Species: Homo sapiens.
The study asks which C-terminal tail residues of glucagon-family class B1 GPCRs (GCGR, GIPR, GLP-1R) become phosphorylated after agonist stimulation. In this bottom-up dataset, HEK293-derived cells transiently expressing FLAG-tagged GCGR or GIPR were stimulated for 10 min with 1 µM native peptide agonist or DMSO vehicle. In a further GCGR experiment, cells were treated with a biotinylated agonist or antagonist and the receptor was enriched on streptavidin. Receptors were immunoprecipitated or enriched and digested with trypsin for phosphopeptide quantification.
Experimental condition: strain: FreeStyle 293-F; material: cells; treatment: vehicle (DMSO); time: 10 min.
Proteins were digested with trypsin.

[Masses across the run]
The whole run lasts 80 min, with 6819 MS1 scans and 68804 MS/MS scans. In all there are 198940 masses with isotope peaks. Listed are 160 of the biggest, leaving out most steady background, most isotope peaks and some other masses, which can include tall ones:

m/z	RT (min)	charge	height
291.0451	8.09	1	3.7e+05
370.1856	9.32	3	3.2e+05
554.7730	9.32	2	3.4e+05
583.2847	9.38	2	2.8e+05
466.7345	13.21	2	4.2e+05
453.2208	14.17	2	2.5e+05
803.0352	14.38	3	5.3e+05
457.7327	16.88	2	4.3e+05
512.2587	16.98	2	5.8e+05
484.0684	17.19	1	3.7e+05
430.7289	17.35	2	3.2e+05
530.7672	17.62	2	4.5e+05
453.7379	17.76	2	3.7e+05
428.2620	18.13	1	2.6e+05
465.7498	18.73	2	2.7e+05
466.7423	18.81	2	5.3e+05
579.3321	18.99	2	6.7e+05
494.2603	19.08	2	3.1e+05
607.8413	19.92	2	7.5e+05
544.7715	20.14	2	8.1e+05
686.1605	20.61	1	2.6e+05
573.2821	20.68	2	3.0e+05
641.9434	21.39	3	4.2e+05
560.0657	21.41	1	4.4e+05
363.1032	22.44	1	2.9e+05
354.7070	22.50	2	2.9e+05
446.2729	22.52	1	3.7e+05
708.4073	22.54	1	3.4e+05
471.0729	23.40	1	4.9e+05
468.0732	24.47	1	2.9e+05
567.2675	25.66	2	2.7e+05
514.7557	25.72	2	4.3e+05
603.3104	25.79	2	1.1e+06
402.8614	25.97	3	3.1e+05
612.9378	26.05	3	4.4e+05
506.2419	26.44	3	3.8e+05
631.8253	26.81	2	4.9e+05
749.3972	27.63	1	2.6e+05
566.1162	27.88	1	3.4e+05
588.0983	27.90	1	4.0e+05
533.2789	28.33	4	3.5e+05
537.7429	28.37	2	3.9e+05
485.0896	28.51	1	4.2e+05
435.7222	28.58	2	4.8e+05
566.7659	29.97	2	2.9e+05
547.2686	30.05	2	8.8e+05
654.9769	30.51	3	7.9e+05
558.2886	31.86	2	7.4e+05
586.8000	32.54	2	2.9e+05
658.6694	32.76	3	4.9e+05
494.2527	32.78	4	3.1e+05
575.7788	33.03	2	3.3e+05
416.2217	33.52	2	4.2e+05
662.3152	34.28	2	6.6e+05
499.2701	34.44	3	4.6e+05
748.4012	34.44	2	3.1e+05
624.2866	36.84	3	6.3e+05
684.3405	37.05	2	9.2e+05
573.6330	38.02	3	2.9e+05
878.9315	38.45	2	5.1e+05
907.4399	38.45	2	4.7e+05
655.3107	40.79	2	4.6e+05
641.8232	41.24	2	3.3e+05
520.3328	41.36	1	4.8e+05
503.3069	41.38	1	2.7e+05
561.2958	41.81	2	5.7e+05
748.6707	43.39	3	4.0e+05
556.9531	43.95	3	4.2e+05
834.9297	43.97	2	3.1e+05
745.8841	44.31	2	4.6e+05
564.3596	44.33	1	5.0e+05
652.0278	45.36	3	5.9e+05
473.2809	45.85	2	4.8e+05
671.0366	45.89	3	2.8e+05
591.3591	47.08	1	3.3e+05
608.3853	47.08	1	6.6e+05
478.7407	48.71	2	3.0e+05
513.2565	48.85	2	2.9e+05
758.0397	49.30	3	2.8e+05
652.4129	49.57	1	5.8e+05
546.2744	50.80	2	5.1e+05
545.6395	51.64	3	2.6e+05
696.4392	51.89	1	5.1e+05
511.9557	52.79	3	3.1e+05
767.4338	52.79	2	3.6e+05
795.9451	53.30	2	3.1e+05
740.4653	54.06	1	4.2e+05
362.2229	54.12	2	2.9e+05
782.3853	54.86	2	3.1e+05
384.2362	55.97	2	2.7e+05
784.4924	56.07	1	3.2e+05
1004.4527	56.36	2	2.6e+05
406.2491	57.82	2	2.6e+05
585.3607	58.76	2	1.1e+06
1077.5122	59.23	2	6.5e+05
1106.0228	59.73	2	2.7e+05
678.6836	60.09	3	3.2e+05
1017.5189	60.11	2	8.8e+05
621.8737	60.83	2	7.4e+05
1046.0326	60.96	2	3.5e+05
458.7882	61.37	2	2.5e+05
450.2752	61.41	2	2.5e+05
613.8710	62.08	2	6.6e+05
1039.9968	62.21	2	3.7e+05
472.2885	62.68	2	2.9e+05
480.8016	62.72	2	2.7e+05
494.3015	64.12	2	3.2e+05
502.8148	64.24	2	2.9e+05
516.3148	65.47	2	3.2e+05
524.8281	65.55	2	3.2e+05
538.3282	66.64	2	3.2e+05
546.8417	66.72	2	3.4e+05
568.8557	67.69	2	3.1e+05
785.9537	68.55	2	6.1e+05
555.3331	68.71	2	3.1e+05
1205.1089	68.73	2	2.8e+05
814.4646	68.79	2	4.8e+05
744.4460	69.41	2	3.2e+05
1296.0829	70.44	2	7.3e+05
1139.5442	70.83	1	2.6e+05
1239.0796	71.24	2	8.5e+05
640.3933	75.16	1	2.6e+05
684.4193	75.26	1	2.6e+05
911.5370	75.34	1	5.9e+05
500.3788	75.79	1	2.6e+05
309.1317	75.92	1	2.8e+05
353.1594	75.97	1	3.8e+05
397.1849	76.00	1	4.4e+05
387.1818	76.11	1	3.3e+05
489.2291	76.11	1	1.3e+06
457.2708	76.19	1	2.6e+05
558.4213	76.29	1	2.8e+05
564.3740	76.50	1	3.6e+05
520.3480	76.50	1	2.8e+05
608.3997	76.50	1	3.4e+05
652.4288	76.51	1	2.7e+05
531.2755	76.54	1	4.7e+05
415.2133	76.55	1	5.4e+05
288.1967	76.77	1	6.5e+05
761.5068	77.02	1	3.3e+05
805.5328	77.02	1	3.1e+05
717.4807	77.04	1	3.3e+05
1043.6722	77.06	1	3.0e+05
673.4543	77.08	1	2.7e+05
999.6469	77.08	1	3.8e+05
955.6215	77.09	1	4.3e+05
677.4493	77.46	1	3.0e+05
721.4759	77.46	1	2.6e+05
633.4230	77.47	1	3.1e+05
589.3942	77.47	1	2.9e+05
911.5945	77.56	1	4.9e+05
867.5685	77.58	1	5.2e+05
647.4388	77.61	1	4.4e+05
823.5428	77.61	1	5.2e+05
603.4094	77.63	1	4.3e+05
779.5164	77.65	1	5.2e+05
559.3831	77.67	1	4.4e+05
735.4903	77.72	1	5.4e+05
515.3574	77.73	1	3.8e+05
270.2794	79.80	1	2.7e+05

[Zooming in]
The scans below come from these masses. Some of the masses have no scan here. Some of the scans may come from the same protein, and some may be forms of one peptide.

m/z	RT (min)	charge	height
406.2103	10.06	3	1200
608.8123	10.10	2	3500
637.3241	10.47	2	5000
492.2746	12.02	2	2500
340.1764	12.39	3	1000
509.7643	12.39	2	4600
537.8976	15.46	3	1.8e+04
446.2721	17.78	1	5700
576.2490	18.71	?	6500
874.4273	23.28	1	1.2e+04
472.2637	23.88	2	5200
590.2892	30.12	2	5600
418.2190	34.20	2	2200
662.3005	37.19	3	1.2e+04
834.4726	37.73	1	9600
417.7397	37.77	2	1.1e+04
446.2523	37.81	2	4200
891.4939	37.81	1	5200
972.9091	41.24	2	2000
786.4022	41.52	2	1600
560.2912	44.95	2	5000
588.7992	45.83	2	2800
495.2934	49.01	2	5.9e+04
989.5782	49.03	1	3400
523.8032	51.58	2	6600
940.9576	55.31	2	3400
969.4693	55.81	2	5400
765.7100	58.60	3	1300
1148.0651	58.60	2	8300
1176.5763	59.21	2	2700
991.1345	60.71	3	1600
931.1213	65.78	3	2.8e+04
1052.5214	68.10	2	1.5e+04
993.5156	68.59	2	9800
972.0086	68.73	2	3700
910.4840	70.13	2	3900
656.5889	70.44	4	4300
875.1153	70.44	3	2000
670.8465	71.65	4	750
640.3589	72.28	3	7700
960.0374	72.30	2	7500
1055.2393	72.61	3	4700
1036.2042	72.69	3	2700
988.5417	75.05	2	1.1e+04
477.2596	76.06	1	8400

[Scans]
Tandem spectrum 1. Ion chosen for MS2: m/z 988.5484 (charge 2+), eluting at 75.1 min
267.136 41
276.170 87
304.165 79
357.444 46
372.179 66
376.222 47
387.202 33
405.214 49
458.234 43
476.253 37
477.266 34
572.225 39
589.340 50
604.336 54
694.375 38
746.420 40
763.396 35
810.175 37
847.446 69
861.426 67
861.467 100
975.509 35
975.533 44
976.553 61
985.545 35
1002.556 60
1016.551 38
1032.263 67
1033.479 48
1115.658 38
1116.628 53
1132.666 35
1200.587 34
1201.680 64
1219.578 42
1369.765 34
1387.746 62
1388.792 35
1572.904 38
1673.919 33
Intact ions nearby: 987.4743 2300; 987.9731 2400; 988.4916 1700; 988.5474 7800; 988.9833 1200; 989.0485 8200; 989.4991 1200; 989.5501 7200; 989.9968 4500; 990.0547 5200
Fragment ions: 861.47 (y8) | 1201.68 (y11 +NLL) | 1387.75 (y12 +W) | 694.38 (y12²⁺) | 304.17 (b2 +(cam)-FV) | 405.21 (b3 +T) | 476.25 (b4 +A) | 589.34 (b5 +I) | 1002.56 (b8 +WNL) | 1369.77 (y12-H2O) | 387.20 (b3-H2O) | 458.23 (b4-H2O) | 276.17 (a2)
Sequence: (cam)-FVTAIWNLLVTTGQEVK - uncertain, 40%
Source protein: Exportin-2 (CSE1L, P55060), if the peptide is right

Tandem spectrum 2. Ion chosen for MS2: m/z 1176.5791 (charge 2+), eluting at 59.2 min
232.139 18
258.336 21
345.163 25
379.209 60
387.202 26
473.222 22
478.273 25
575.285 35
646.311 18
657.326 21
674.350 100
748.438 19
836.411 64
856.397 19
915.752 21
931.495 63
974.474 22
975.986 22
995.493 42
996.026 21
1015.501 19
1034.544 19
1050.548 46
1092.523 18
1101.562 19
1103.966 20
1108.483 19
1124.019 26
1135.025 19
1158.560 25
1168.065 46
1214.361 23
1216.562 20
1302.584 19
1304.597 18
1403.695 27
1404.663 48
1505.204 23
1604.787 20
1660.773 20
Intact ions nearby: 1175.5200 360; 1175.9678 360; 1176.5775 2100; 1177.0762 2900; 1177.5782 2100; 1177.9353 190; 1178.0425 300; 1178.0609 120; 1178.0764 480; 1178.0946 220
Fragment ions: 232.14 (y2 +GR) | 379.21 (y3 +F) | 478.27 (y4 +V) | 995.49 (y9) | 1158.56 (y10 +Y) | 1302.58 (y12 +SG) | 1660.77 (y16) | 974.47 (y19²⁺ +TSV) | 836.41 (b8) | 1050.55 (b10 +IT) | 387.20 (b3-H2O) | 575.29 (b5-H2O) | 674.35 (b6-H2O) | 931.50 (b9-H2O) | 1168.07 (prec-NH3²⁺)
Sequence: (cam)-LSFTSVGSITSGYSQSSQVFGR - uncertain, 40%
Source protein: Neurofilament light polypeptide (NEFL, P07196), if the peptide is right

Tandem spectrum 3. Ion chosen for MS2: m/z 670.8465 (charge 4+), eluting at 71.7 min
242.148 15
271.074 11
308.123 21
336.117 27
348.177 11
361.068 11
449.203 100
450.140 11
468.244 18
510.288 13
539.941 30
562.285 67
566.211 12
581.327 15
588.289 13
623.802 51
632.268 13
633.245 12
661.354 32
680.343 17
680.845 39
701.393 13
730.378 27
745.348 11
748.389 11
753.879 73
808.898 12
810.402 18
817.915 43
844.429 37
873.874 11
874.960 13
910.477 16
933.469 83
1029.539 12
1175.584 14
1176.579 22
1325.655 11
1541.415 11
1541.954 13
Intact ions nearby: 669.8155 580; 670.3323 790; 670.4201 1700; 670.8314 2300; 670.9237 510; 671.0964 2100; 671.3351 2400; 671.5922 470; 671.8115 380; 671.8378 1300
Fragment ions: 588.29 (y9²⁺) | 623.80 (y10²⁺ +A) | 680.34 (y11²⁺ +L) | 753.88 (y12²⁺ +F) | 817.92 (y13²⁺ +Q) | 336.12 (b2 +(cam)-YD) | 449.20 (b3 +L) | 562.29 (b4 +L) | 661.35 (b5 +V) | 748.39 (b6 +S) | 933.47 (b8 +NA) | 808.90 (y13-H2O²⁺) | 730.38 (b6-H2O) | 844.43 (b7-H2O) | 1029.54 (b9-NH3) | 308.12 (a2) | 242.15 (int(IQ))
Sequence: (cam)-YDLLVSNAIQFLASVC(cam)ERPHYK - favoured, 75%
Source protein: Exportin-2 (CSE1L, P55060), if the peptide is right

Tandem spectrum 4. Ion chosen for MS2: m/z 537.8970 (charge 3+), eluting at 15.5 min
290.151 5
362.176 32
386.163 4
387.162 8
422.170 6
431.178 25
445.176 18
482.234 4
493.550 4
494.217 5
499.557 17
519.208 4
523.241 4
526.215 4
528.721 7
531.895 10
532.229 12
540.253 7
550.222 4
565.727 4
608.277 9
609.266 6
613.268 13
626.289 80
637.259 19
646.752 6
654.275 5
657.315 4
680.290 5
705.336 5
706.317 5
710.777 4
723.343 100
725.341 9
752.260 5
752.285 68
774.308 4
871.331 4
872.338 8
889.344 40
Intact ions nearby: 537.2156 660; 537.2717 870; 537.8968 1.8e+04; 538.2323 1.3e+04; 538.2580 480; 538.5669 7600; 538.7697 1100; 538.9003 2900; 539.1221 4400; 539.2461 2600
Fragment ions: 482.23 (y4) | 626.29 (y6 +SG) | 723.34 (y7 +P) | 362.18 (y7²⁺) | 613.27 (y11²⁺) | 499.56 (y13³⁺ +RD) | 387.16 (b3 +DRD) | 550.22 (b4 +Y) | 637.26 (b5 +S) | 752.29 (b6 +D) | 889.34 (b7 +H) | 445.18 (b7²⁺) | 565.73 (b10²⁺ +PSG) | 608.28 (y6-H2O) | 609.27 (y6-NH3) | 705.34 (y7-H2O) | 706.32 (y7-NH3) | 871.33 (b7-H2O) | 710.78 (b13-NH3²⁺) | 531.90 (prec-H2O³⁺) | 532.23 (prec-H2O³⁺ M+1)
Sequence: DRDYSDHPSGGSYR - secure, 99%
Source protein: RNA-binding motif protein, X chromosome (RBMX, P38159) (or a close relative)

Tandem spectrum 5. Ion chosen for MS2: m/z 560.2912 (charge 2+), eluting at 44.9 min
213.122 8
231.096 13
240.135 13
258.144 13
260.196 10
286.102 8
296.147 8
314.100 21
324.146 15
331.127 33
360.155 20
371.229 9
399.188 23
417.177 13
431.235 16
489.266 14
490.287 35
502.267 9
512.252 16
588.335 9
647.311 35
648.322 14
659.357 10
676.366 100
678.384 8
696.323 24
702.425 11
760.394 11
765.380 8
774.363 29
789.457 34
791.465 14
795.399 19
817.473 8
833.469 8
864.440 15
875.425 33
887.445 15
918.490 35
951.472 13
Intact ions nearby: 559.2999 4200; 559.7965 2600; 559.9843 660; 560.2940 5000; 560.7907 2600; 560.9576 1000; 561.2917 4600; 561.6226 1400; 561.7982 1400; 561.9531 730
Fragment ions: 260.20 (y2 +IK) | 490.29 (y4 +TE) | 676.37 (y5 +W) | 789.46 (y6 +L) | 918.49 (y7 +E) | 331.13 (b3 +SNE) | 371.23 (y3-H2O) | 314.10 (b3-NH3) | 417.18 (int(WTE))
Sequence: SNELWTEIK - secure, 99%
Source protein: Exportin-2 (CSE1L, P55060)

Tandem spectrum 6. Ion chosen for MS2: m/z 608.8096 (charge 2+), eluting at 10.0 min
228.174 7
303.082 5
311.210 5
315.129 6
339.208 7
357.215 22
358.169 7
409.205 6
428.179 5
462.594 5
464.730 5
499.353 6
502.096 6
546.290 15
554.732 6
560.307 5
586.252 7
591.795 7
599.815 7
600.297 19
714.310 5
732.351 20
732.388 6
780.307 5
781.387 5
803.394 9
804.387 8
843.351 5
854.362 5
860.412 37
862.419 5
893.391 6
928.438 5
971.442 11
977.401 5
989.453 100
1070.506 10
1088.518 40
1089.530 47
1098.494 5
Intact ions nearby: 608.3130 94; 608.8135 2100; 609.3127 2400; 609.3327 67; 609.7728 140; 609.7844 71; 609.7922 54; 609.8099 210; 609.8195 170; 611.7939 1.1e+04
Fragment ions: 546.29 (y5) | 732.35 (y7 +GE) | 803.39 (y8 +A) | 860.41 (y9 +G) | 989.45 (y10 +E) | 1088.52 (y11 +V) | 228.17 (b2 +KV) | 357.22 (b3 +E) | 928.44 (b9) | 464.73 (b9²⁺) | 1070.51 (b11 +AA) | 358.17 (y7-NH3²⁺) | 971.44 (y10-H2O) | 339.21 (b3-H2O) | 599.82 (prec-H2O²⁺) | 600.30 (prec-NH3²⁺) | 315.13 (int(EGAG)) | 1089.53 (y11 M+1)
Sequence: KVEGAGEEQAAK - secure, 99%
Source protein: Neurofilament light polypeptide (NEFL, P07196)

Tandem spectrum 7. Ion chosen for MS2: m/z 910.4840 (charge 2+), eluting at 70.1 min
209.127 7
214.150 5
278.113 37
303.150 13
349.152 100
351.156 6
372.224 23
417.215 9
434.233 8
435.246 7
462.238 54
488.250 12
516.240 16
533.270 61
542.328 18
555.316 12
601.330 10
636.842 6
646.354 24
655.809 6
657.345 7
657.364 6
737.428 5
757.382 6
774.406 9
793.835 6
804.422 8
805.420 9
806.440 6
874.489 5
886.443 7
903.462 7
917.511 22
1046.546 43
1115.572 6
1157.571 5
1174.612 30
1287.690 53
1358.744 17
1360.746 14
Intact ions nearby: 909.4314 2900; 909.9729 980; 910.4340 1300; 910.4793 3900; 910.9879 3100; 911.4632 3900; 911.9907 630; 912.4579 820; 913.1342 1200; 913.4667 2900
Fragment ions: 372.22 (y3 +QPK) | 542.33 (y5 +GI) | 657.36 (y6 +D) | 804.42 (y7 +F) | 917.51 (y8 +I) | 1046.55 (y9 +E) | 1174.61 (y10 +Q) | 1287.69 (y11 +L) | 1358.74 (y12 +A) | 278.11 (b2 +(cam)-YG) | 349.15 (b3 +A) | 462.24 (b4 +L) | 533.27 (b5 +A) | 646.35 (b6 +L) | 774.41 (b7 +Q) | 903.46 (b8 +E) | 1157.57 (y10-NH3) | 757.38 (b7-NH3) | 886.44 (b8-NH3)
Sequence: (cam)-YGALALQEIFDGIQPK - favoured, 75%
Source protein: Exportin-2 (CSE1L, P55060), if the peptide is right

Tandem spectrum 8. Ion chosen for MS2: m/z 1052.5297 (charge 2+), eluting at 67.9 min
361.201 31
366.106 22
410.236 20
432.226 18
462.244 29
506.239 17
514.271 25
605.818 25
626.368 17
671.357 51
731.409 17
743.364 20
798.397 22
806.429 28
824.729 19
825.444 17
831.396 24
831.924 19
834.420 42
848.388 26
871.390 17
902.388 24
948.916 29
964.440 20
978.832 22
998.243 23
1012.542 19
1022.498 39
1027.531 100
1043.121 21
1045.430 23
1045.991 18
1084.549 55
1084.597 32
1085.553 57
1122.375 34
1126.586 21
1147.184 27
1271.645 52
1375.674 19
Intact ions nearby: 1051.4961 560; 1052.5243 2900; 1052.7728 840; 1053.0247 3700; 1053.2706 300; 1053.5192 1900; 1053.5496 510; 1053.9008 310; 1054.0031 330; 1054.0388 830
Fragment ions: 361.20 (y2 +WR) | 462.24 (y3 +T) | 1027.53 (y9) | 514.27 (y9²⁺) | 1084.55 (y10 +G) | 831.40 (y14²⁺) | 671.36 (b6) | 834.42 (b7 +Y) | 806.43 (a7) | 1085.55 (y10 M+1)
Sequence: VTEILDYWGPNSGPLTWR - probable, 90%
Source protein: Conserved oligomeric Golgi complex subunit 4 (COG4, Q9H9E3)

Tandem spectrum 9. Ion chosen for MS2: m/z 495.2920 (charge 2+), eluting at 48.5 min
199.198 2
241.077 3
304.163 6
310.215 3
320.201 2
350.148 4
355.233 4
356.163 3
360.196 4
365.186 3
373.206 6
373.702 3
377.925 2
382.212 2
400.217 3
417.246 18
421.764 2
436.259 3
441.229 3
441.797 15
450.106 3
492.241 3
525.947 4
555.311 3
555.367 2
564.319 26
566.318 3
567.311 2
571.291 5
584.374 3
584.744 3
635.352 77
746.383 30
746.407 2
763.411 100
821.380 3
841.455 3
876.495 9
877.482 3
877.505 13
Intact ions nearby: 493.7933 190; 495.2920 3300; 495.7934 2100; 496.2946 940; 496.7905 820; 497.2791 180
Fragment ions: 304.16 (y2 +ER) | 417.25 (y3 +L) | 564.32 (y4 +F) | 635.35 (y5 +A) | 763.41 (y6 +Q) | 382.21 (y6²⁺) | 876.50 (y7 +L) | 355.23 (b3 +LLQ) | 400.22 (y3-NH3) | 746.38 (y6-NH3) | 373.21 (y6-H2O²⁺)
Sequence: LLQAFLER - secure, 99%
Source protein: Exportin-2 (CSE1L, P55060)

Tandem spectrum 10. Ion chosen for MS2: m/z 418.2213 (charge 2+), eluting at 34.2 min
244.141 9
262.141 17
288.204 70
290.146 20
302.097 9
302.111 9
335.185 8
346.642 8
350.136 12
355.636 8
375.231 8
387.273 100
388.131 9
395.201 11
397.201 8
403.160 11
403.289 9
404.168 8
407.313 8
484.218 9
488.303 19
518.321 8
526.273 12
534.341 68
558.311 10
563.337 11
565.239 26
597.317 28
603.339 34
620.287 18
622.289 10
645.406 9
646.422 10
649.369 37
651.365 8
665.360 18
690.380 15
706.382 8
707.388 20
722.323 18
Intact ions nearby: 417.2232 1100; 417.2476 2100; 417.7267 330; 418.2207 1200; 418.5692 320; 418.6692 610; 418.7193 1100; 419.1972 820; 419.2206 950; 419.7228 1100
Fragment ions: 288.20 (y2 +LR) | 387.27 (y3 +V) | 534.34 (y4 +F) | 649.37 (y5 +D) | 706.38 (y6 +G) | 302.10 (b3 +EGD)
Sequence: EGDFVLR - secure, 99%
Source protein: Calpain-1 catalytic subunit (CAPN1, P07384)

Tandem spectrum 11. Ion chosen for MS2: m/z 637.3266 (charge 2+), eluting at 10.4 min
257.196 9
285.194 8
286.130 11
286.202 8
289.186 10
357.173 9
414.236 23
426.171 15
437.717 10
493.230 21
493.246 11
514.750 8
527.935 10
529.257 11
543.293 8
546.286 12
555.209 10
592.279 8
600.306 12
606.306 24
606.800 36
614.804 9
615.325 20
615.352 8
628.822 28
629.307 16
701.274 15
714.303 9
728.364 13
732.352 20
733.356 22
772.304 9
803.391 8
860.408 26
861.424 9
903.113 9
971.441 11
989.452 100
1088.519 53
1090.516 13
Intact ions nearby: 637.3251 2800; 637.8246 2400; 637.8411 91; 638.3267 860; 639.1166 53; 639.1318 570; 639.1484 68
Compared with scan 6, the neutral mass is about 57.03 Da heavier. Shared peaks include scan 6's y5, y7, y8, y9, y10 and y11.
Fragment ions: 289.19 (y3 +AAK) | 546.29 (y5 +EQ) | 732.35 (y7 +GE) | 803.39 (y8 +A) | 860.41 (y9 +G) | 989.45 (y10 +E) | 1088.52 (y11 +V) | 285.19 (b2 +(cam)-KV) | 414.24 (b3 +E) | 728.36 (b7) | 493.23 (b9²⁺ +EQ) | 529.26 (y5-NH3) | 971.44 (y10-H2O) | 257.20 (a2)
Sequence: (cam)-KVEGAGEEQAAK - probable, 90%
Source protein: Neurofilament light polypeptide (NEFL, P07196)

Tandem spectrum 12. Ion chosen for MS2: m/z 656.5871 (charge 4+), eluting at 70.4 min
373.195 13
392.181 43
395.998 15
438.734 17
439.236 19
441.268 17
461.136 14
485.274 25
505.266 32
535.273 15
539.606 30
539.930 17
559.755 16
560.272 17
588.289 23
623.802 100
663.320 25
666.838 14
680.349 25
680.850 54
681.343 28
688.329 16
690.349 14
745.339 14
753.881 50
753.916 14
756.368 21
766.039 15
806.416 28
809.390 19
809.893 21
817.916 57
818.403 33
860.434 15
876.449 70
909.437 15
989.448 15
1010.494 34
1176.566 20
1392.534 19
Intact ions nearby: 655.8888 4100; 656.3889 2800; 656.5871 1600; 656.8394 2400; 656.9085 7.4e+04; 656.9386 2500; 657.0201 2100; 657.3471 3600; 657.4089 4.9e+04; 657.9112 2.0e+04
Fragment ions: 989.45 (y7) | 588.29 (y9²⁺ +SV) | 623.80 (y10²⁺ +A) | 680.35 (y11²⁺ +L) | 753.88 (y12²⁺ +F) | 817.92 (y13²⁺ +Q) | 1010.49 (y17²⁺) | 392.18 (b3 +YDL) | 505.27 (b4 +L) | 876.45 (b8) | 809.39 (y13-NH3²⁺) | 809.89 (y13-NH3²⁺ M+1)
Sequence: YDLLVSNAIQFLASVC(cam)ERPHYK - probable, 90%
Source protein: Exportin-2 (CSE1L, P55060)

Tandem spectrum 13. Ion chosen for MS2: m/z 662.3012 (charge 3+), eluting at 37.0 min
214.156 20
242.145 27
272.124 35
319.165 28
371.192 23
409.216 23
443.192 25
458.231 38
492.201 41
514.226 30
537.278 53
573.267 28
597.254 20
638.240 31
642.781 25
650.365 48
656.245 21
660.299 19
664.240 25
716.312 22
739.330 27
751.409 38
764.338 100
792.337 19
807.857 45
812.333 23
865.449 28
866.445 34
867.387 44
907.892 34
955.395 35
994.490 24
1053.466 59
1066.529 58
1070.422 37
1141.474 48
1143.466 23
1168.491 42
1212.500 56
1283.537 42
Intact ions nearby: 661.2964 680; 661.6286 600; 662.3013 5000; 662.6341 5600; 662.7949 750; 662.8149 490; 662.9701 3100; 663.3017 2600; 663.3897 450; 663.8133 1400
Fragment ions: no ion series assigned
Sequence: unidentified
Part of the spectrum fits: EEAENTLQSFR (2+), giving 409.22 (y3) | 537.28 (y4) | 650.37 (y5) | 751.41 (y6) | 865.45 (y7) | 994.49 (y8)

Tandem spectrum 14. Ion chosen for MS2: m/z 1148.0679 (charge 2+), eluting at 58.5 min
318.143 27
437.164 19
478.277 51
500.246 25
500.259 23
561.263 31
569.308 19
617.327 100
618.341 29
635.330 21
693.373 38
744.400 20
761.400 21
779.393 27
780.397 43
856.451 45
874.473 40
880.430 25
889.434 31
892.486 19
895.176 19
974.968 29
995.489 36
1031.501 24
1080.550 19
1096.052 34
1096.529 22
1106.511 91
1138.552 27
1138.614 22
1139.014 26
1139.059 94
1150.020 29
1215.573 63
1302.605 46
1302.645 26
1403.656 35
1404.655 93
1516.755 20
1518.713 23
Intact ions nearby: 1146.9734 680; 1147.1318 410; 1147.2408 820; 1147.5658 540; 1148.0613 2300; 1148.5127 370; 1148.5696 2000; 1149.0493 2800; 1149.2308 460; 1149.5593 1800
Fragment ions: 478.28 (y4) | 693.37 (y6 +SQ) | 780.40 (y7 +S) | 995.49 (y9 +SQ) | 1215.57 (y11 +GY) | 1302.61 (y12 +S) | 1403.66 (y13 +T) | 1516.76 (y14 +I) | 880.43 (y17²⁺ +VGS) | 635.33 (b6) | 779.39 (b8 +GS) | 892.49 (b9 +I) | 1080.55 (b11 +TS) | 617.33 (b6-H2O) | 874.47 (b9-H2O) | 1139.06 (prec-H2O²⁺)
Sequence: LSFTSVGSITSGYSQSSQVFGR - probable, 90%
Source protein: Neurofilament light polypeptide (NEFL, P07196)

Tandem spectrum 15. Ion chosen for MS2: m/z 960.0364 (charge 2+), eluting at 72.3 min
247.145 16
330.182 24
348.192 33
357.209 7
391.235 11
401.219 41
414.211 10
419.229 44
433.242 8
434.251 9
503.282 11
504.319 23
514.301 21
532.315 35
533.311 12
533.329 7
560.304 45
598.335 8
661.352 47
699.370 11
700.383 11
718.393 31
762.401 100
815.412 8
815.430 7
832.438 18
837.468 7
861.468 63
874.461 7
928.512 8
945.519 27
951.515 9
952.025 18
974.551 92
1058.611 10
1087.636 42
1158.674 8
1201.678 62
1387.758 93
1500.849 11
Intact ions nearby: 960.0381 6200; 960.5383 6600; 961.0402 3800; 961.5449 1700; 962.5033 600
Fragment ions: 503.28 (y4) | 560.30 (y5 +G) | 661.35 (y6 +T) | 762.40 (y7 +T) | 861.47 (y8 +V) | 974.55 (y9 +L) | 1087.64 (y10 +L) | 1201.68 (y11 +N) | 1387.76 (y12 +W) | 1500.85 (y13 +I) | 247.15 (b2 +FV) | 348.19 (b3 +T) | 419.23 (b4 +A) | 532.32 (b5 +I) | 718.39 (b6 +W) | 832.44 (b7 +N) | 945.52 (b8 +L) | 1058.61 (b9 +L) | 357.21 (y3-H2O) | 330.18 (b3-H2O) | 401.22 (b4-H2O) | 514.30 (b5-H2O) | 700.38 (b6-H2O) | 815.41 (b7-NH3) | 391.24 (a4) | 504.32 (a5) | 951.52 (prec-NH3²⁺) | 414.21 (int(IWN)) | 952.03 (prec-NH3²⁺ M+1)
Sequence: FVTAIWNLLVTTGQEVK - secure, 99%
Source protein: Exportin-2 (CSE1L, P55060)

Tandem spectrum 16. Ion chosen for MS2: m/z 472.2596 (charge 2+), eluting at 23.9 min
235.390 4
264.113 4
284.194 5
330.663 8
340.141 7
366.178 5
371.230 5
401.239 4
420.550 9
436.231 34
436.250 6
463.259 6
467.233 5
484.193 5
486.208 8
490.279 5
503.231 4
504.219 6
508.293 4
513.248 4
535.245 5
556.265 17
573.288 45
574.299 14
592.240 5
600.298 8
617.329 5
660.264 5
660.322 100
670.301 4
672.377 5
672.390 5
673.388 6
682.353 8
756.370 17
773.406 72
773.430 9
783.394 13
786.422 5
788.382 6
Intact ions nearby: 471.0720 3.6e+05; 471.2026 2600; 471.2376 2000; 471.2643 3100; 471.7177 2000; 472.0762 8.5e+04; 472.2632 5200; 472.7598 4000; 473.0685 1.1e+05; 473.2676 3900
Fragment ions: 436.23 (y4) | 573.29 (y5 +H) | 660.32 (y6 +S) | 330.66 (y6²⁺) | 773.41 (y7 +L) | 284.19 (b2 +(cam)-IL) | 371.23 (b3 +S) | 508.29 (b4 +H) | 556.27 (y5-NH3) | 756.37 (y7-NH3) | 490.28 (b4-H2O) | 463.26 (prec-H2O²⁺)
Sequence: (cam)-ILSHGGFR - probable, 85%
Source protein: Interleukin enhancer-binding factor 2 (ILF2, Q12905)

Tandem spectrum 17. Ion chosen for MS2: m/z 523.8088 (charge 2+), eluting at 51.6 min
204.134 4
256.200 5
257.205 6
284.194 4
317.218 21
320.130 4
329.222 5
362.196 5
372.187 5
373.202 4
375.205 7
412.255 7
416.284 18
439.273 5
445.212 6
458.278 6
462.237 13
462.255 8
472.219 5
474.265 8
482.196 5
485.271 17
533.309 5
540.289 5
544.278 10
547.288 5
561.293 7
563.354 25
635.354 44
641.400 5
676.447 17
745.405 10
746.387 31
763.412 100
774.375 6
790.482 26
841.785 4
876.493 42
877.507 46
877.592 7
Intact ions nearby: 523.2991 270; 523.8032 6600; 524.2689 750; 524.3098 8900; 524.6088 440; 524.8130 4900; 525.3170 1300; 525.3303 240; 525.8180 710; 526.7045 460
Fragment ions: 635.35 (y5) | 763.41 (y6 +Q) | 876.49 (y7 +L) | 284.19 (b2 +(cam)-LL) | 412.26 (b3 +Q) | 547.29 (y4-NH3) | 745.41 (y6-H2O) | 746.39 (y6-NH3) | 373.20 (y6-H2O²⁺) | 256.20 (a2)
Sequence: (cam)-LLQAFLER - outside chance, 35%
Source protein: Exportin-2 (CSE1L, P55060), if the peptide is right

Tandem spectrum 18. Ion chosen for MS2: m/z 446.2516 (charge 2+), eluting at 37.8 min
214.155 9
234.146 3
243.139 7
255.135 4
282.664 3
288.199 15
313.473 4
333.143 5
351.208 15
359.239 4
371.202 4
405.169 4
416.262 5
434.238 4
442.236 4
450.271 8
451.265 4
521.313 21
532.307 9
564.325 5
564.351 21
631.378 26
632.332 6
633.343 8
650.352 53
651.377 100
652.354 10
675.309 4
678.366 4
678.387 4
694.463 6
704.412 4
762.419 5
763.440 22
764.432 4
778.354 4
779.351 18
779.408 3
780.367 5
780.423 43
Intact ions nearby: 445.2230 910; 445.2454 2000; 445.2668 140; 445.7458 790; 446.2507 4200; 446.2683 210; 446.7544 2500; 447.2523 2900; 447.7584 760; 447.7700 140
Fragment ions: 351.21 (y3 +FGK) | 450.27 (y4 +V) | 521.31 (y5 +A) | 650.35 (y6 +E) | 763.44 (y7 +L) | 371.20 (b3 +(cam)-ALE) | 442.24 (b4 +A) | 632.33 (y6-H2O) | 214.16 (a2)
Sequence: (cam)-ALEAVFGK - probable, 85%
Source protein: RNA-binding motif protein, X chromosome (RBMX, P38159)

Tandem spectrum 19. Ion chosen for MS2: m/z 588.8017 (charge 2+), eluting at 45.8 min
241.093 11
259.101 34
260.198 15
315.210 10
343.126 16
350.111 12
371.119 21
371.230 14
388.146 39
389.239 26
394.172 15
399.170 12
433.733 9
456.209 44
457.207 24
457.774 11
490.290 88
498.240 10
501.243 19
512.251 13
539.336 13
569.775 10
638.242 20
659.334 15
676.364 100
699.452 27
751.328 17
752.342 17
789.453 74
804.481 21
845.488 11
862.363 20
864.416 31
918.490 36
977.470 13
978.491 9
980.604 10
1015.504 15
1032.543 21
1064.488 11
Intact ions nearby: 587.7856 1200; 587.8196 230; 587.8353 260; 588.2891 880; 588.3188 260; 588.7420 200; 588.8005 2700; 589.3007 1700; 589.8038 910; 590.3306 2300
Compared with scan 5, the neutral mass is about 57.02 Da heavier. Recurring here: that scan's y2, y4, y5, y6 and y7. Moved by the same mass: that scan's b3 to 388.15.
Fragment ions: 260.20 (y2 +IK) | 389.24 (y3 +E) | 490.29 (y4 +T) | 676.36 (y5 +W) | 789.45 (y6 +L) | 918.49 (y7 +E) | 1032.54 (y8 +N) | 259.10 (b2 +(cam)-SN) | 388.15 (b3 +E) | 371.23 (y3-H2O) | 659.33 (y5-NH3) | 1015.50 (y8-NH3) | 241.09 (b2-H2O) | 371.12 (b3-NH3)
Sequence: (cam)-SNELWTEIK - probable, 90%
Source protein: Exportin-2 (CSE1L, P55060)

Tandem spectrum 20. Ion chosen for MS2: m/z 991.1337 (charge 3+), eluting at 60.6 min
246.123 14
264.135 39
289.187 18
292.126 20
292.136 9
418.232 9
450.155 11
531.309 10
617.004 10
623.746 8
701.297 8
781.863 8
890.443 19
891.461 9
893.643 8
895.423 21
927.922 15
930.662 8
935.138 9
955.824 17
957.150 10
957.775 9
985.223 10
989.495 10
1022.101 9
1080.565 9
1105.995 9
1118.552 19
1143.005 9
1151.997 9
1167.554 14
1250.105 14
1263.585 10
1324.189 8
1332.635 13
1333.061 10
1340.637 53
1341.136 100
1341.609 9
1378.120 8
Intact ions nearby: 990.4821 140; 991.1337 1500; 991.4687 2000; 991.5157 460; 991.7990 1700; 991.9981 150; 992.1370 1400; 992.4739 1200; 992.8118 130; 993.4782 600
Fragment ions: 289.19 (y3 +AAK) | 418.23 (y4 +E) | 531.31 (y5 +I) | 890.44 (y8 +EET) | 1118.55 (y10 +EV) | 1340.64 (y23²⁺) | 292.13 (b2 +(cam)-SF) | 1106.00 (b18²⁺) | 264.14 (a2) | 1341.14 (y23²⁺ M+1)
Sequence: (cam)-SFPSYYTSHVQEEQIEVEETIEAAK - outside chance, 30%
Source protein: Neurofilament light polypeptide (NEFL, P07196), if the peptide is right

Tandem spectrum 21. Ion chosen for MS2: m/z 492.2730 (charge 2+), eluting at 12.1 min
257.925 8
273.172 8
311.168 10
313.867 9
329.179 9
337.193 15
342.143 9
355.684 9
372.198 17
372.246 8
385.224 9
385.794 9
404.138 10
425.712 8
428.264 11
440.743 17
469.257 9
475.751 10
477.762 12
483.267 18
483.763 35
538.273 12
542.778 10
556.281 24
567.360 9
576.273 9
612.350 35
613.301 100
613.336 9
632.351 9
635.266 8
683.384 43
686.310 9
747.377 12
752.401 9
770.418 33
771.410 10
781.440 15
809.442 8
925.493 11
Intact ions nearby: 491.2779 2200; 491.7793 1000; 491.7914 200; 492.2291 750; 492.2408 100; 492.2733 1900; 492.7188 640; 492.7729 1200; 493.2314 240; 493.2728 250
Fragment ions: 428.26 (y4) | 612.35 (y6 +PS) | 683.38 (y7 +A) | 770.42 (y8 +S) | 372.20 (b3 +(cam)-RSA) | 469.26 (b4 +P) | 556.28 (b5 +S) | 613.30 (b6 +G) | 355.68 (b7²⁺ +P) | 809.44 (b8 +V) | 752.40 (y8-H2O) | 538.27 (b5-H2O) | 273.17 (a2) | 483.27 (prec-H2O²⁺) | 483.76 (prec-NH3²⁺)
Sequence: (cam)-RSAPSGPVR - probable, 85%
Source protein: RNA-binding motif protein, X chromosome (RBMX, P38159)

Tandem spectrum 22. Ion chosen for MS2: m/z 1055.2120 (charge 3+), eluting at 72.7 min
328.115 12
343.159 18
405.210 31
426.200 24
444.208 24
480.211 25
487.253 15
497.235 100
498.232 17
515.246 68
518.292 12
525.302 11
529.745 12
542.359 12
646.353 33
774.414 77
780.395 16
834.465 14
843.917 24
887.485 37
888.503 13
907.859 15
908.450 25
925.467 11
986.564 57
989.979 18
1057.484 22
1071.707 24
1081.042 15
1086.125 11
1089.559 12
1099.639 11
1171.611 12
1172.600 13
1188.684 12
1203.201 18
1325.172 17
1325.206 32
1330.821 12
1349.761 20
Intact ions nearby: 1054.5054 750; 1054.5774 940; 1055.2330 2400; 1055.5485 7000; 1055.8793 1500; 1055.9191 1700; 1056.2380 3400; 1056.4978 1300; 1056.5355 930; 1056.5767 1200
Fragment ions: 405.21 (y4) | 518.29 (y5 +L) | 646.35 (y6 +Q) | 774.41 (y7 +Q) | 887.49 (y8 +I) | 986.56 (y9 +V) | 1099.64 (y10 +I) | 1349.76 (y12 +YS) | 1325.21 (y24²⁺) | 343.16 (b3 +(cam)-VGE) | 444.21 (b4 +T) | 515.25 (b5 +A) | 1057.48 (b10) | 426.20 (b4-H2O) | 497.24 (b5-H2O) | 487.25 (a5)
Sequence: (cam)-VGETAPPNAYTVTDLVEYSIVIQQLSNGK - uncertain, 40%
Source protein: Dolichyl-diphosphooligosaccharide--protein glycosyltransferase 48 kDa subunit (DDOST, P39656), if the peptide is right

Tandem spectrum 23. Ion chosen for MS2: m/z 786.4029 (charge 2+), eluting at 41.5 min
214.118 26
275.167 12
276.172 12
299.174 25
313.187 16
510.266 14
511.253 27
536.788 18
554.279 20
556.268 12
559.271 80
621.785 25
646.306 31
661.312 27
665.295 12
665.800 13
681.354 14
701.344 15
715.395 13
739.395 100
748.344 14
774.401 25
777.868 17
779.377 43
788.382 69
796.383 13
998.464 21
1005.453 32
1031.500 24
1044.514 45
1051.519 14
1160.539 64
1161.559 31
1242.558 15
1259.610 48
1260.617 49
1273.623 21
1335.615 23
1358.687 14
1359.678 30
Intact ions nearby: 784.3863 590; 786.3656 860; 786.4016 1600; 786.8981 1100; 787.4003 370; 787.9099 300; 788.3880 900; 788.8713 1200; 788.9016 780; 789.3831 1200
Fragment ions: 559.27 (y5) | 646.31 (y6 +S) | 1044.51 (y10) | 1259.61 (y12 +TN) | 1358.69 (y13 +V) | 214.12 (b2 +(cam)-GV) | 313.19 (b3 +V) | 510.27 (b5-H2O) | 511.25 (b5-NH3) | 681.35 (b7-NH3) | 796.38 (b8-NH3) | 1260.62 (y12 M+1)
Sequence: (cam)-GVVTNGLDLSPADEK - outside chance, 35%
Source protein: Neurofilament medium polypeptide (NEFM, P07197), if the peptide is right

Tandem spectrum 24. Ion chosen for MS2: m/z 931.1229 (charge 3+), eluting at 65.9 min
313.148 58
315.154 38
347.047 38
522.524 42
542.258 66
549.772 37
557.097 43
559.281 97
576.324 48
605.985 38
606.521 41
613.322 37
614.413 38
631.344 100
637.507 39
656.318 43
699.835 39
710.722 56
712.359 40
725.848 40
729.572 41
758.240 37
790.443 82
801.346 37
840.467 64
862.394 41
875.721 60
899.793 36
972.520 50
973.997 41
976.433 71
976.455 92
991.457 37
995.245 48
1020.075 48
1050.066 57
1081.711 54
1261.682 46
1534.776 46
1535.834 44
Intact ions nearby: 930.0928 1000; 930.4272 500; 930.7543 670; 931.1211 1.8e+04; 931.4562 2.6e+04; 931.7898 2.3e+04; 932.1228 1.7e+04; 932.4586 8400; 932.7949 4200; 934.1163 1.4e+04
Fragment ions: 576.32 (y5) | 790.44 (y7 +TL) | 1261.68 (y12) | 631.34 (y12²⁺) | 1534.78 (y15 +GDT) | 976.46 (y18²⁺ +PC(cam)C(cam)) | 313.15 (b3 +(cam)-APS) | 559.28 (b5 +VF) | 840.47 (b8 +PLA)
Sequence: (cam)-APSVFPLAPC(cam)C(cam)GDTPSSTVTLGC(cam)LVK - outside chance, 30%

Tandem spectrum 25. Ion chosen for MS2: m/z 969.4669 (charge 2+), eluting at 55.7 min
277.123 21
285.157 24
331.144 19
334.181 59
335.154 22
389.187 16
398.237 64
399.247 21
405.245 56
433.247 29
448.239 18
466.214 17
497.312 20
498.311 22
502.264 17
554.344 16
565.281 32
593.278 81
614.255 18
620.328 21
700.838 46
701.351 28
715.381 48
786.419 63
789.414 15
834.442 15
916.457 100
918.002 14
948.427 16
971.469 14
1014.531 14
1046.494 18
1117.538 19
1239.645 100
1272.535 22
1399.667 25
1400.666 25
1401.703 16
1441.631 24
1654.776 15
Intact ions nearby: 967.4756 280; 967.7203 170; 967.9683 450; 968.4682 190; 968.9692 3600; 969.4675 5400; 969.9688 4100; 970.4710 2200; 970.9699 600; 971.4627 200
Fragment ions: 335.15 (y2 +C(cam)R) | 448.24 (y3 +I) | 1441.63 (y12) | 285.16 (b2 +(cam)-VQ) | 398.24 (b3 +L) | 497.31 (b4 +V) | 554.34 (b5 +G)
Sequence: (cam)-VQLVGLDEESSEFIC(cam)R - uncertain, 40%
Source protein: DDB1- and CUL4-associated factor 7 (DCAF7, P61962), if the peptide is right

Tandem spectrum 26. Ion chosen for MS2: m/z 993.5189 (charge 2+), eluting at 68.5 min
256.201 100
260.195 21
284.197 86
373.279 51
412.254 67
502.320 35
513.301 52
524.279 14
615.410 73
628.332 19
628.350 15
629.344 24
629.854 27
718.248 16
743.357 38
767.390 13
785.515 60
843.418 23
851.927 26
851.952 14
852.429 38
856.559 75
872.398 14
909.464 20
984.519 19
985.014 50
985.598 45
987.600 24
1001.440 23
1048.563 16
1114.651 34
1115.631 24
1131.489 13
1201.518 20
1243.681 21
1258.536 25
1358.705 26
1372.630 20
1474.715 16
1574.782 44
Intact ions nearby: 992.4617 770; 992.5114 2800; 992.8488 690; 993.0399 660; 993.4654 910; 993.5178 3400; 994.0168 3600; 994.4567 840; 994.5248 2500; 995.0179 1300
Fragment ions: 260.20 (y2 +LK) | 373.28 (y3 +L) | 502.32 (y4 +E) | 615.41 (y5 +L) | 785.52 (y7 +GL) | 856.56 (y8 +A) | 985.60 (y9 +E) | 1114.65 (y10 +E) | 1243.68 (y11 +E) | 1358.71 (y12 +D) | 1574.78 (y14 +TD) | 851.93 (y15²⁺ +Q) | 284.20 (b2 +(cam)-LL) | 412.25 (b3 +Q) | 513.30 (b4 +T) | 628.33 (b5 +D) | 743.36 (b6 +D) | 872.40 (b7 +E) | 1001.44 (b8 +E) | 1201.52 (b10 +EA) | 1258.54 (b11 +G) | 843.42 (y15-NH3²⁺) | 256.20 (a2) | 984.52 (prec-H2O²⁺) | 985.01 (prec-NH3²⁺) | 852.43 (y15²⁺ M+1)
Sequence: (cam)-LLQTDDEEEAGLLELLK - favoured, 75%
Source protein: Exportin-2 (CSE1L, P55060), if the peptide is right

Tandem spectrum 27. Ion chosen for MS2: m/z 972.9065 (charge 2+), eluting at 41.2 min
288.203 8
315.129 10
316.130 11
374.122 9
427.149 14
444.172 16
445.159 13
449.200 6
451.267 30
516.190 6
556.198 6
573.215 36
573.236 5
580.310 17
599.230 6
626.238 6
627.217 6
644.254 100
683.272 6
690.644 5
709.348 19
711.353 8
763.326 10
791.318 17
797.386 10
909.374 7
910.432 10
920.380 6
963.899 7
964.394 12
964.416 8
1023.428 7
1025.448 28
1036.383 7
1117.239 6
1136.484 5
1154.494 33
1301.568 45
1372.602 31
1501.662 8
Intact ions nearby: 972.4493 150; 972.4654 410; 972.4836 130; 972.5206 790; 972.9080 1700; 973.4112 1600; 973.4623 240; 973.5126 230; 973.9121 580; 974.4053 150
Fragment ions: 288.20 (y2 +IR) | 451.27 (y3 +Y) | 580.31 (y4 +E) | 709.35 (y5 +E) | 910.43 (y7 +NS) | 1025.45 (y8 +D) | 1154.49 (y9 +E) | 1301.57 (y10 +F) | 1372.60 (y11 +A) | 1501.66 (y12 +E) | 315.13 (b3 +(cam)-AAD) | 444.17 (b4 +E) | 573.22 (b5 +E) | 644.25 (b6 +A) | 791.32 (b7 +F) | 1136.48 (y9-H2O) | 626.24 (b6-H2O) | 763.33 (a7) | 963.90 (prec-H2O²⁺) | 964.39 (prec-NH3²⁺) | 374.12 (int(DEE)) | 445.16 (int(ADEE))
Sequence: (cam)-AADEEAFEDNSEEYIR - favoured, 75%
Source protein: Exportin-2 (CSE1L, P55060), if the peptide is right

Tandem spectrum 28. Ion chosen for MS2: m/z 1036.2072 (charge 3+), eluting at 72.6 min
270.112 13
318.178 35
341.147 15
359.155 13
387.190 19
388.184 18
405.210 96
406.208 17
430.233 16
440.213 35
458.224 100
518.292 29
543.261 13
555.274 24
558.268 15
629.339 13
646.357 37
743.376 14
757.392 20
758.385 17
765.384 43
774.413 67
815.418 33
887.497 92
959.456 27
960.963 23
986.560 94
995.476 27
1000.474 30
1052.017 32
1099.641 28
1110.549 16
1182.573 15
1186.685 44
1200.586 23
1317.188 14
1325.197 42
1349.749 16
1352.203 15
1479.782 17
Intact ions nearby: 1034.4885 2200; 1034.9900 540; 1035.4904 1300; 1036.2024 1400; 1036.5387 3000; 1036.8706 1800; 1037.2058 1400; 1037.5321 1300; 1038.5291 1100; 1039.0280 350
Fragment ions: 318.18 (y3 +NGK) | 405.21 (y4 +S) | 518.29 (y5 +L) | 646.36 (y6 +Q) | 774.41 (y7 +Q) | 887.50 (y8 +I) | 986.56 (y9 +V) | 1099.64 (y10 +I) | 1186.69 (y11 +S) | 1349.75 (y12 +Y) | 1325.20 (y24²⁺) | 387.19 (b4) | 458.22 (b5 +A) | 555.27 (b6 +P) | 1000.47 (b10) | 1200.59 (b12 +TV) | 388.18 (y4-NH3) | 757.39 (y7-NH3) | 1352.20 (y25-NH3²⁺) | 440.21 (b5-H2O) | 1182.57 (b12-H2O) | 430.23 (a5) | 359.16 (int(GETA)) | 543.26 (int(PPNAY))
Sequence: VGETAPPNAYTVTDLVEYSIVIQQLSNGK - secure, 99%
Source protein: Dolichyl-diphosphooligosaccharide--protein glycosyltransferase 48 kDa subunit (DDOST, P39656)

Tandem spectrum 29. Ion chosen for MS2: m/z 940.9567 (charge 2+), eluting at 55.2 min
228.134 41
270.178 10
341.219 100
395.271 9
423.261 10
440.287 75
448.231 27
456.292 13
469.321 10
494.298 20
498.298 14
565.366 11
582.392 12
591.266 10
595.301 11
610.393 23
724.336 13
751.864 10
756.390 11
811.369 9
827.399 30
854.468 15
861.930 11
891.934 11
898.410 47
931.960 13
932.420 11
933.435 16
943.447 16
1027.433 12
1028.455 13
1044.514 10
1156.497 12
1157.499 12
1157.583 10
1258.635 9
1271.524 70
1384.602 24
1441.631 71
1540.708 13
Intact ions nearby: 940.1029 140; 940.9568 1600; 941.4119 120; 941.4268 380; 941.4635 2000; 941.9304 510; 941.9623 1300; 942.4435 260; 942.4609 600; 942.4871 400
Fragment ions: 448.23 (y3 +IC(cam)R) | 595.30 (y4 +F) | 724.34 (y5 +E) | 811.37 (y6 +S) | 898.41 (y7 +S) | 1027.43 (y8 +E) | 1156.50 (y9 +E) | 1271.52 (y10 +D) | 1384.60 (y11 +L) | 1441.63 (y12 +G) | 1540.71 (y13 +V) | 827.40 (y14²⁺ +L) | 228.13 (b2 +VQ) | 341.22 (b3 +L) | 440.29 (b4 +V) | 610.39 (b6 +GL) | 854.47 (b8 +DE) | 1157.58 (b11 +ESS) | 423.26 (b4-NH3) | 931.96 (prec-H2O²⁺) | 1157.50 (y9 M+1)
Sequence: VQLVGLDEESSEFIC(cam)R - secure, 99%
Source protein: DDB1- and CUL4-associated factor 7 (DCAF7, P61962)

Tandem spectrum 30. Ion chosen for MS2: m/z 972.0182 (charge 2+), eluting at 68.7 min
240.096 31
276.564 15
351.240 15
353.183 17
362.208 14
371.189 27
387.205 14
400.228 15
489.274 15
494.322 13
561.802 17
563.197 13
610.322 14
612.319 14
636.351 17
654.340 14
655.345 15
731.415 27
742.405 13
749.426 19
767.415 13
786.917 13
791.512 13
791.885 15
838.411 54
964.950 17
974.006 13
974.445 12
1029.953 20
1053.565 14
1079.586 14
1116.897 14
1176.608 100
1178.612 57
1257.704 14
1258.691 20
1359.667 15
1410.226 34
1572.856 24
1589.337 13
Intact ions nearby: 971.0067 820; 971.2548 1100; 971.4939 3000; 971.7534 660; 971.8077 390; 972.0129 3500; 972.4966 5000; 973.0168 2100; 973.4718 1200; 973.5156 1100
Fragment ions: 838.41 (y7) | 1176.61 (y10 +PQI) | 1572.86 (y14) | 786.92 (y14²⁺) | 371.19 (b3 +(cam)-EAL) | 654.34 (b6 +PVS) | 767.42 (b7 +L) | 636.35 (y11-H2O²⁺) | 1359.67 (y12-NH3) | 240.10 (b2-H2O) | 353.18 (b3-H2O) | 749.43 (b7-H2O)
Sequence: (cam)-EALPVSLPQIPC(cam)LSSFK - outside chance, 30%
Source protein: Probable ATP-dependent RNA helicase DDX20 (DDX20, Q9UHI6), if the peptide is right

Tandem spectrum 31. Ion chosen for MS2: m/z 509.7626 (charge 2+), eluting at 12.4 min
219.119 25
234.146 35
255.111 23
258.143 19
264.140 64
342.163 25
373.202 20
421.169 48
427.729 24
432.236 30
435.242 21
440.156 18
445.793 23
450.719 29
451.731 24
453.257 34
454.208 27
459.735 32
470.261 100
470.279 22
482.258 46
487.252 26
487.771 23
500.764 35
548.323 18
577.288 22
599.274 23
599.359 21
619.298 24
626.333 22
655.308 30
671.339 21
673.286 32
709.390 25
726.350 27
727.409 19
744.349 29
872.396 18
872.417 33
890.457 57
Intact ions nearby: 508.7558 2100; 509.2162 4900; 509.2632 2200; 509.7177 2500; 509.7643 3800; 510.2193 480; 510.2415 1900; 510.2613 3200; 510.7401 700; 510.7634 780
Fragment ions: 373.20 (y3 +PEK) | 470.26 (y4 +P) | 727.41 (y6 +EK) | 890.46 (y7 +Y) | 421.17 (b3 +(cam)-AYE) | 872.42 (b7) | 258.14 (y2-H2O) | 709.39 (y6-H2O) | 726.35 (b6-NH3) | 500.76 (prec-H2O²⁺)
Sequence: (cam)-AYEKPPEK - probable, 90%
Source protein: Interleukin enhancer-binding factor 2 (ILF2, Q12905)

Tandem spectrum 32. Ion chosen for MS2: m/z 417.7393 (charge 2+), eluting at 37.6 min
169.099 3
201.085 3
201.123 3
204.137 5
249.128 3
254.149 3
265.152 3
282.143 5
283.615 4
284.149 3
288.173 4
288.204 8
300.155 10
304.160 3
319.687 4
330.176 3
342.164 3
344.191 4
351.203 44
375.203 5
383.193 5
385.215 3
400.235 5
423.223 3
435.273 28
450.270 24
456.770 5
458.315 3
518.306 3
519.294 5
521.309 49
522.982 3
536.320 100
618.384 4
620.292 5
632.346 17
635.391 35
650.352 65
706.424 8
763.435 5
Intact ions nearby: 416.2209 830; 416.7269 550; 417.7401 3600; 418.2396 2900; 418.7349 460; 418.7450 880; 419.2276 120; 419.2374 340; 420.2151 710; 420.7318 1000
Relative to scan 18, this peptide measures about 57.02 Da lighter. Shared peaks include scan 18's y3, y4, y5, y6 and y7.
Fragment ions: 204.14 (y2 +GK) | 351.20 (y3 +F) | 450.27 (y4 +V) | 521.31 (y5 +A) | 650.35 (y6 +E) | 763.44 (y7 +L) | 632.35 (y6-H2O) | 201.09 (int(EA)) | 282.14 (int(EAV-H2O)) | 300.16 (int(EAV)) | 375.20 (int(AVFG))
Sequence: ALEAVFGK - secure, 99%
Source protein: RNA-binding motif protein, X chromosome (RBMX, P38159)

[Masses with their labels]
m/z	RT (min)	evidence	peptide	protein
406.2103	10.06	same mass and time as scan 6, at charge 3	KVEGAGEEQAAK	NEFL
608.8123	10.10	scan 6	KVEGAGEEQAAK	NEFL
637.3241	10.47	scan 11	(cam)-KVEGAGEEQAAK	NEFL
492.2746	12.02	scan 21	(cam)-RSAPSGPVR	RBMX
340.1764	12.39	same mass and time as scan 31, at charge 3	(cam)-AYEKPPEK	ILF2
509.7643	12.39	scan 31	(cam)-AYEKPPEK	ILF2
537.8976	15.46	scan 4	DRDYSDHPSGGSYR	RBMX (or a close relative)
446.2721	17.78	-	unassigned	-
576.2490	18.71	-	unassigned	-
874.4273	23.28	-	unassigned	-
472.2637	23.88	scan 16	(cam)-ILSHGGFR	ILF2
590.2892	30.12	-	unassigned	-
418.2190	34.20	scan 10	EGDFVLR	CAPN1
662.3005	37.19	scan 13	unassigned	-
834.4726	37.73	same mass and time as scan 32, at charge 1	ALEAVFGK	RBMX
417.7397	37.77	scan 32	ALEAVFGK	RBMX
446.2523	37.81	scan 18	(cam)-ALEAVFGK	RBMX
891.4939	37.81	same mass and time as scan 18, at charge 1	(cam)-ALEAVFGK	RBMX
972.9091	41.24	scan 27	(cam)-AADEEAFEDNSEEYIR (uncertain)	CSE1L, if the peptide is right
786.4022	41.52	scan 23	(cam)-GVVTNGLDLSPADEK (only a guess)	NEFM, if the peptide is right
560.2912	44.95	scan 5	SNELWTEIK	CSE1L
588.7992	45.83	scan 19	(cam)-SNELWTEIK	CSE1L
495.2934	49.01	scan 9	LLQAFLER	CSE1L
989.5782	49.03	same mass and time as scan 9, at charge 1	LLQAFLER	CSE1L
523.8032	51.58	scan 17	(cam)-LLQAFLER (only a guess)	CSE1L, if the peptide is right
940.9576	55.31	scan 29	VQLVGLDEESSEFIC(cam)R	DCAF7
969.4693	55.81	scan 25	(cam)-VQLVGLDEESSEFIC(cam)R (only a guess)	DCAF7, if the peptide is right
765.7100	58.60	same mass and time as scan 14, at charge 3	LSFTSVGSITSGYSQSSQVFGR	NEFL
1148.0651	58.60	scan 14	LSFTSVGSITSGYSQSSQVFGR	NEFL
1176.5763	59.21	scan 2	(cam)-LSFTSVGSITSGYSQSSQVFGR (only a guess)	NEFL, if the peptide is right
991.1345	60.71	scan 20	(cam)-SFPSYYTSHVQEEQIEVEETIEAAK (only a guess)	NEFL, if the peptide is right
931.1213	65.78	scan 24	(cam)-APSVFPLAPC(cam)C(cam)GDTPSSTVTLGC(cam)LVK (only a guess)	-
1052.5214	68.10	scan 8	VTEILDYWGPNSGPLTWR	COG4
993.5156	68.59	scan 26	(cam)-LLQTDDEEEAGLLELLK (uncertain)	CSE1L, if the peptide is right
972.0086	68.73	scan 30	(cam)-EALPVSLPQIPC(cam)LSSFK (only a guess)	DDX20, if the peptide is right
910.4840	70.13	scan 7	(cam)-YGALALQEIFDGIQPK (uncertain)	CSE1L, if the peptide is right
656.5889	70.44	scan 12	YDLLVSNAIQFLASVC(cam)ERPHYK	CSE1L
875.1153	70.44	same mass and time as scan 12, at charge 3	YDLLVSNAIQFLASVC(cam)ERPHYK	CSE1L
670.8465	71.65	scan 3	(cam)-YDLLVSNAIQFLASVC(cam)ERPHYK (uncertain)	CSE1L, if the peptide is right
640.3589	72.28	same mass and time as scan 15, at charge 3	FVTAIWNLLVTTGQEVK	CSE1L
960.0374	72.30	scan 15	FVTAIWNLLVTTGQEVK	CSE1L
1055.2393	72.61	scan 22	(cam)-VGETAPPNAYTVTDLVEYSIVIQQLSNGK (only a guess)	DDOST, if the peptide is right
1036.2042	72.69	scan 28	VGETAPPNAYTVTDLVEYSIVIQQLSNGK	DDOST
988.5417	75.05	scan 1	(cam)-FVTAIWNLLVTTGQEVK (only a guess)	CSE1L, if the peptide is right
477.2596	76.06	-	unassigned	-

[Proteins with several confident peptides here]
- Scans 4, 18, 21 and 32: 3 peptides of RNA-binding motif protein, X chromosome (RBMX, P38159). These scans cover residues 23-30, 164-172 and 269-282 of its 391 residues. 1 of the peptides could also come from a close relative.
- Scans 5, 9, 12, 15 and 19: 4 peptides of Exportin-2 (CSE1L, P55060). These scans cover residues 166-174, 293-331 and 707-714 of its 971 residues. Scans 1, 3, 7, 17, 26 and 27 may belong here too.
- Scans 6, 11 and 14: 2 peptides of Neurofilament light polypeptide (NEFL, P07196). These scans cover residues 400-421 and 529-540 of its 543 residues. Scans 2 and 20 may belong here too.
- Scans 16 and 31: 2 peptides of Interleukin enhancer-binding factor 2 (ILF2, Q12905). These scans cover residues 320-327 and 357-364 of its 390 residues.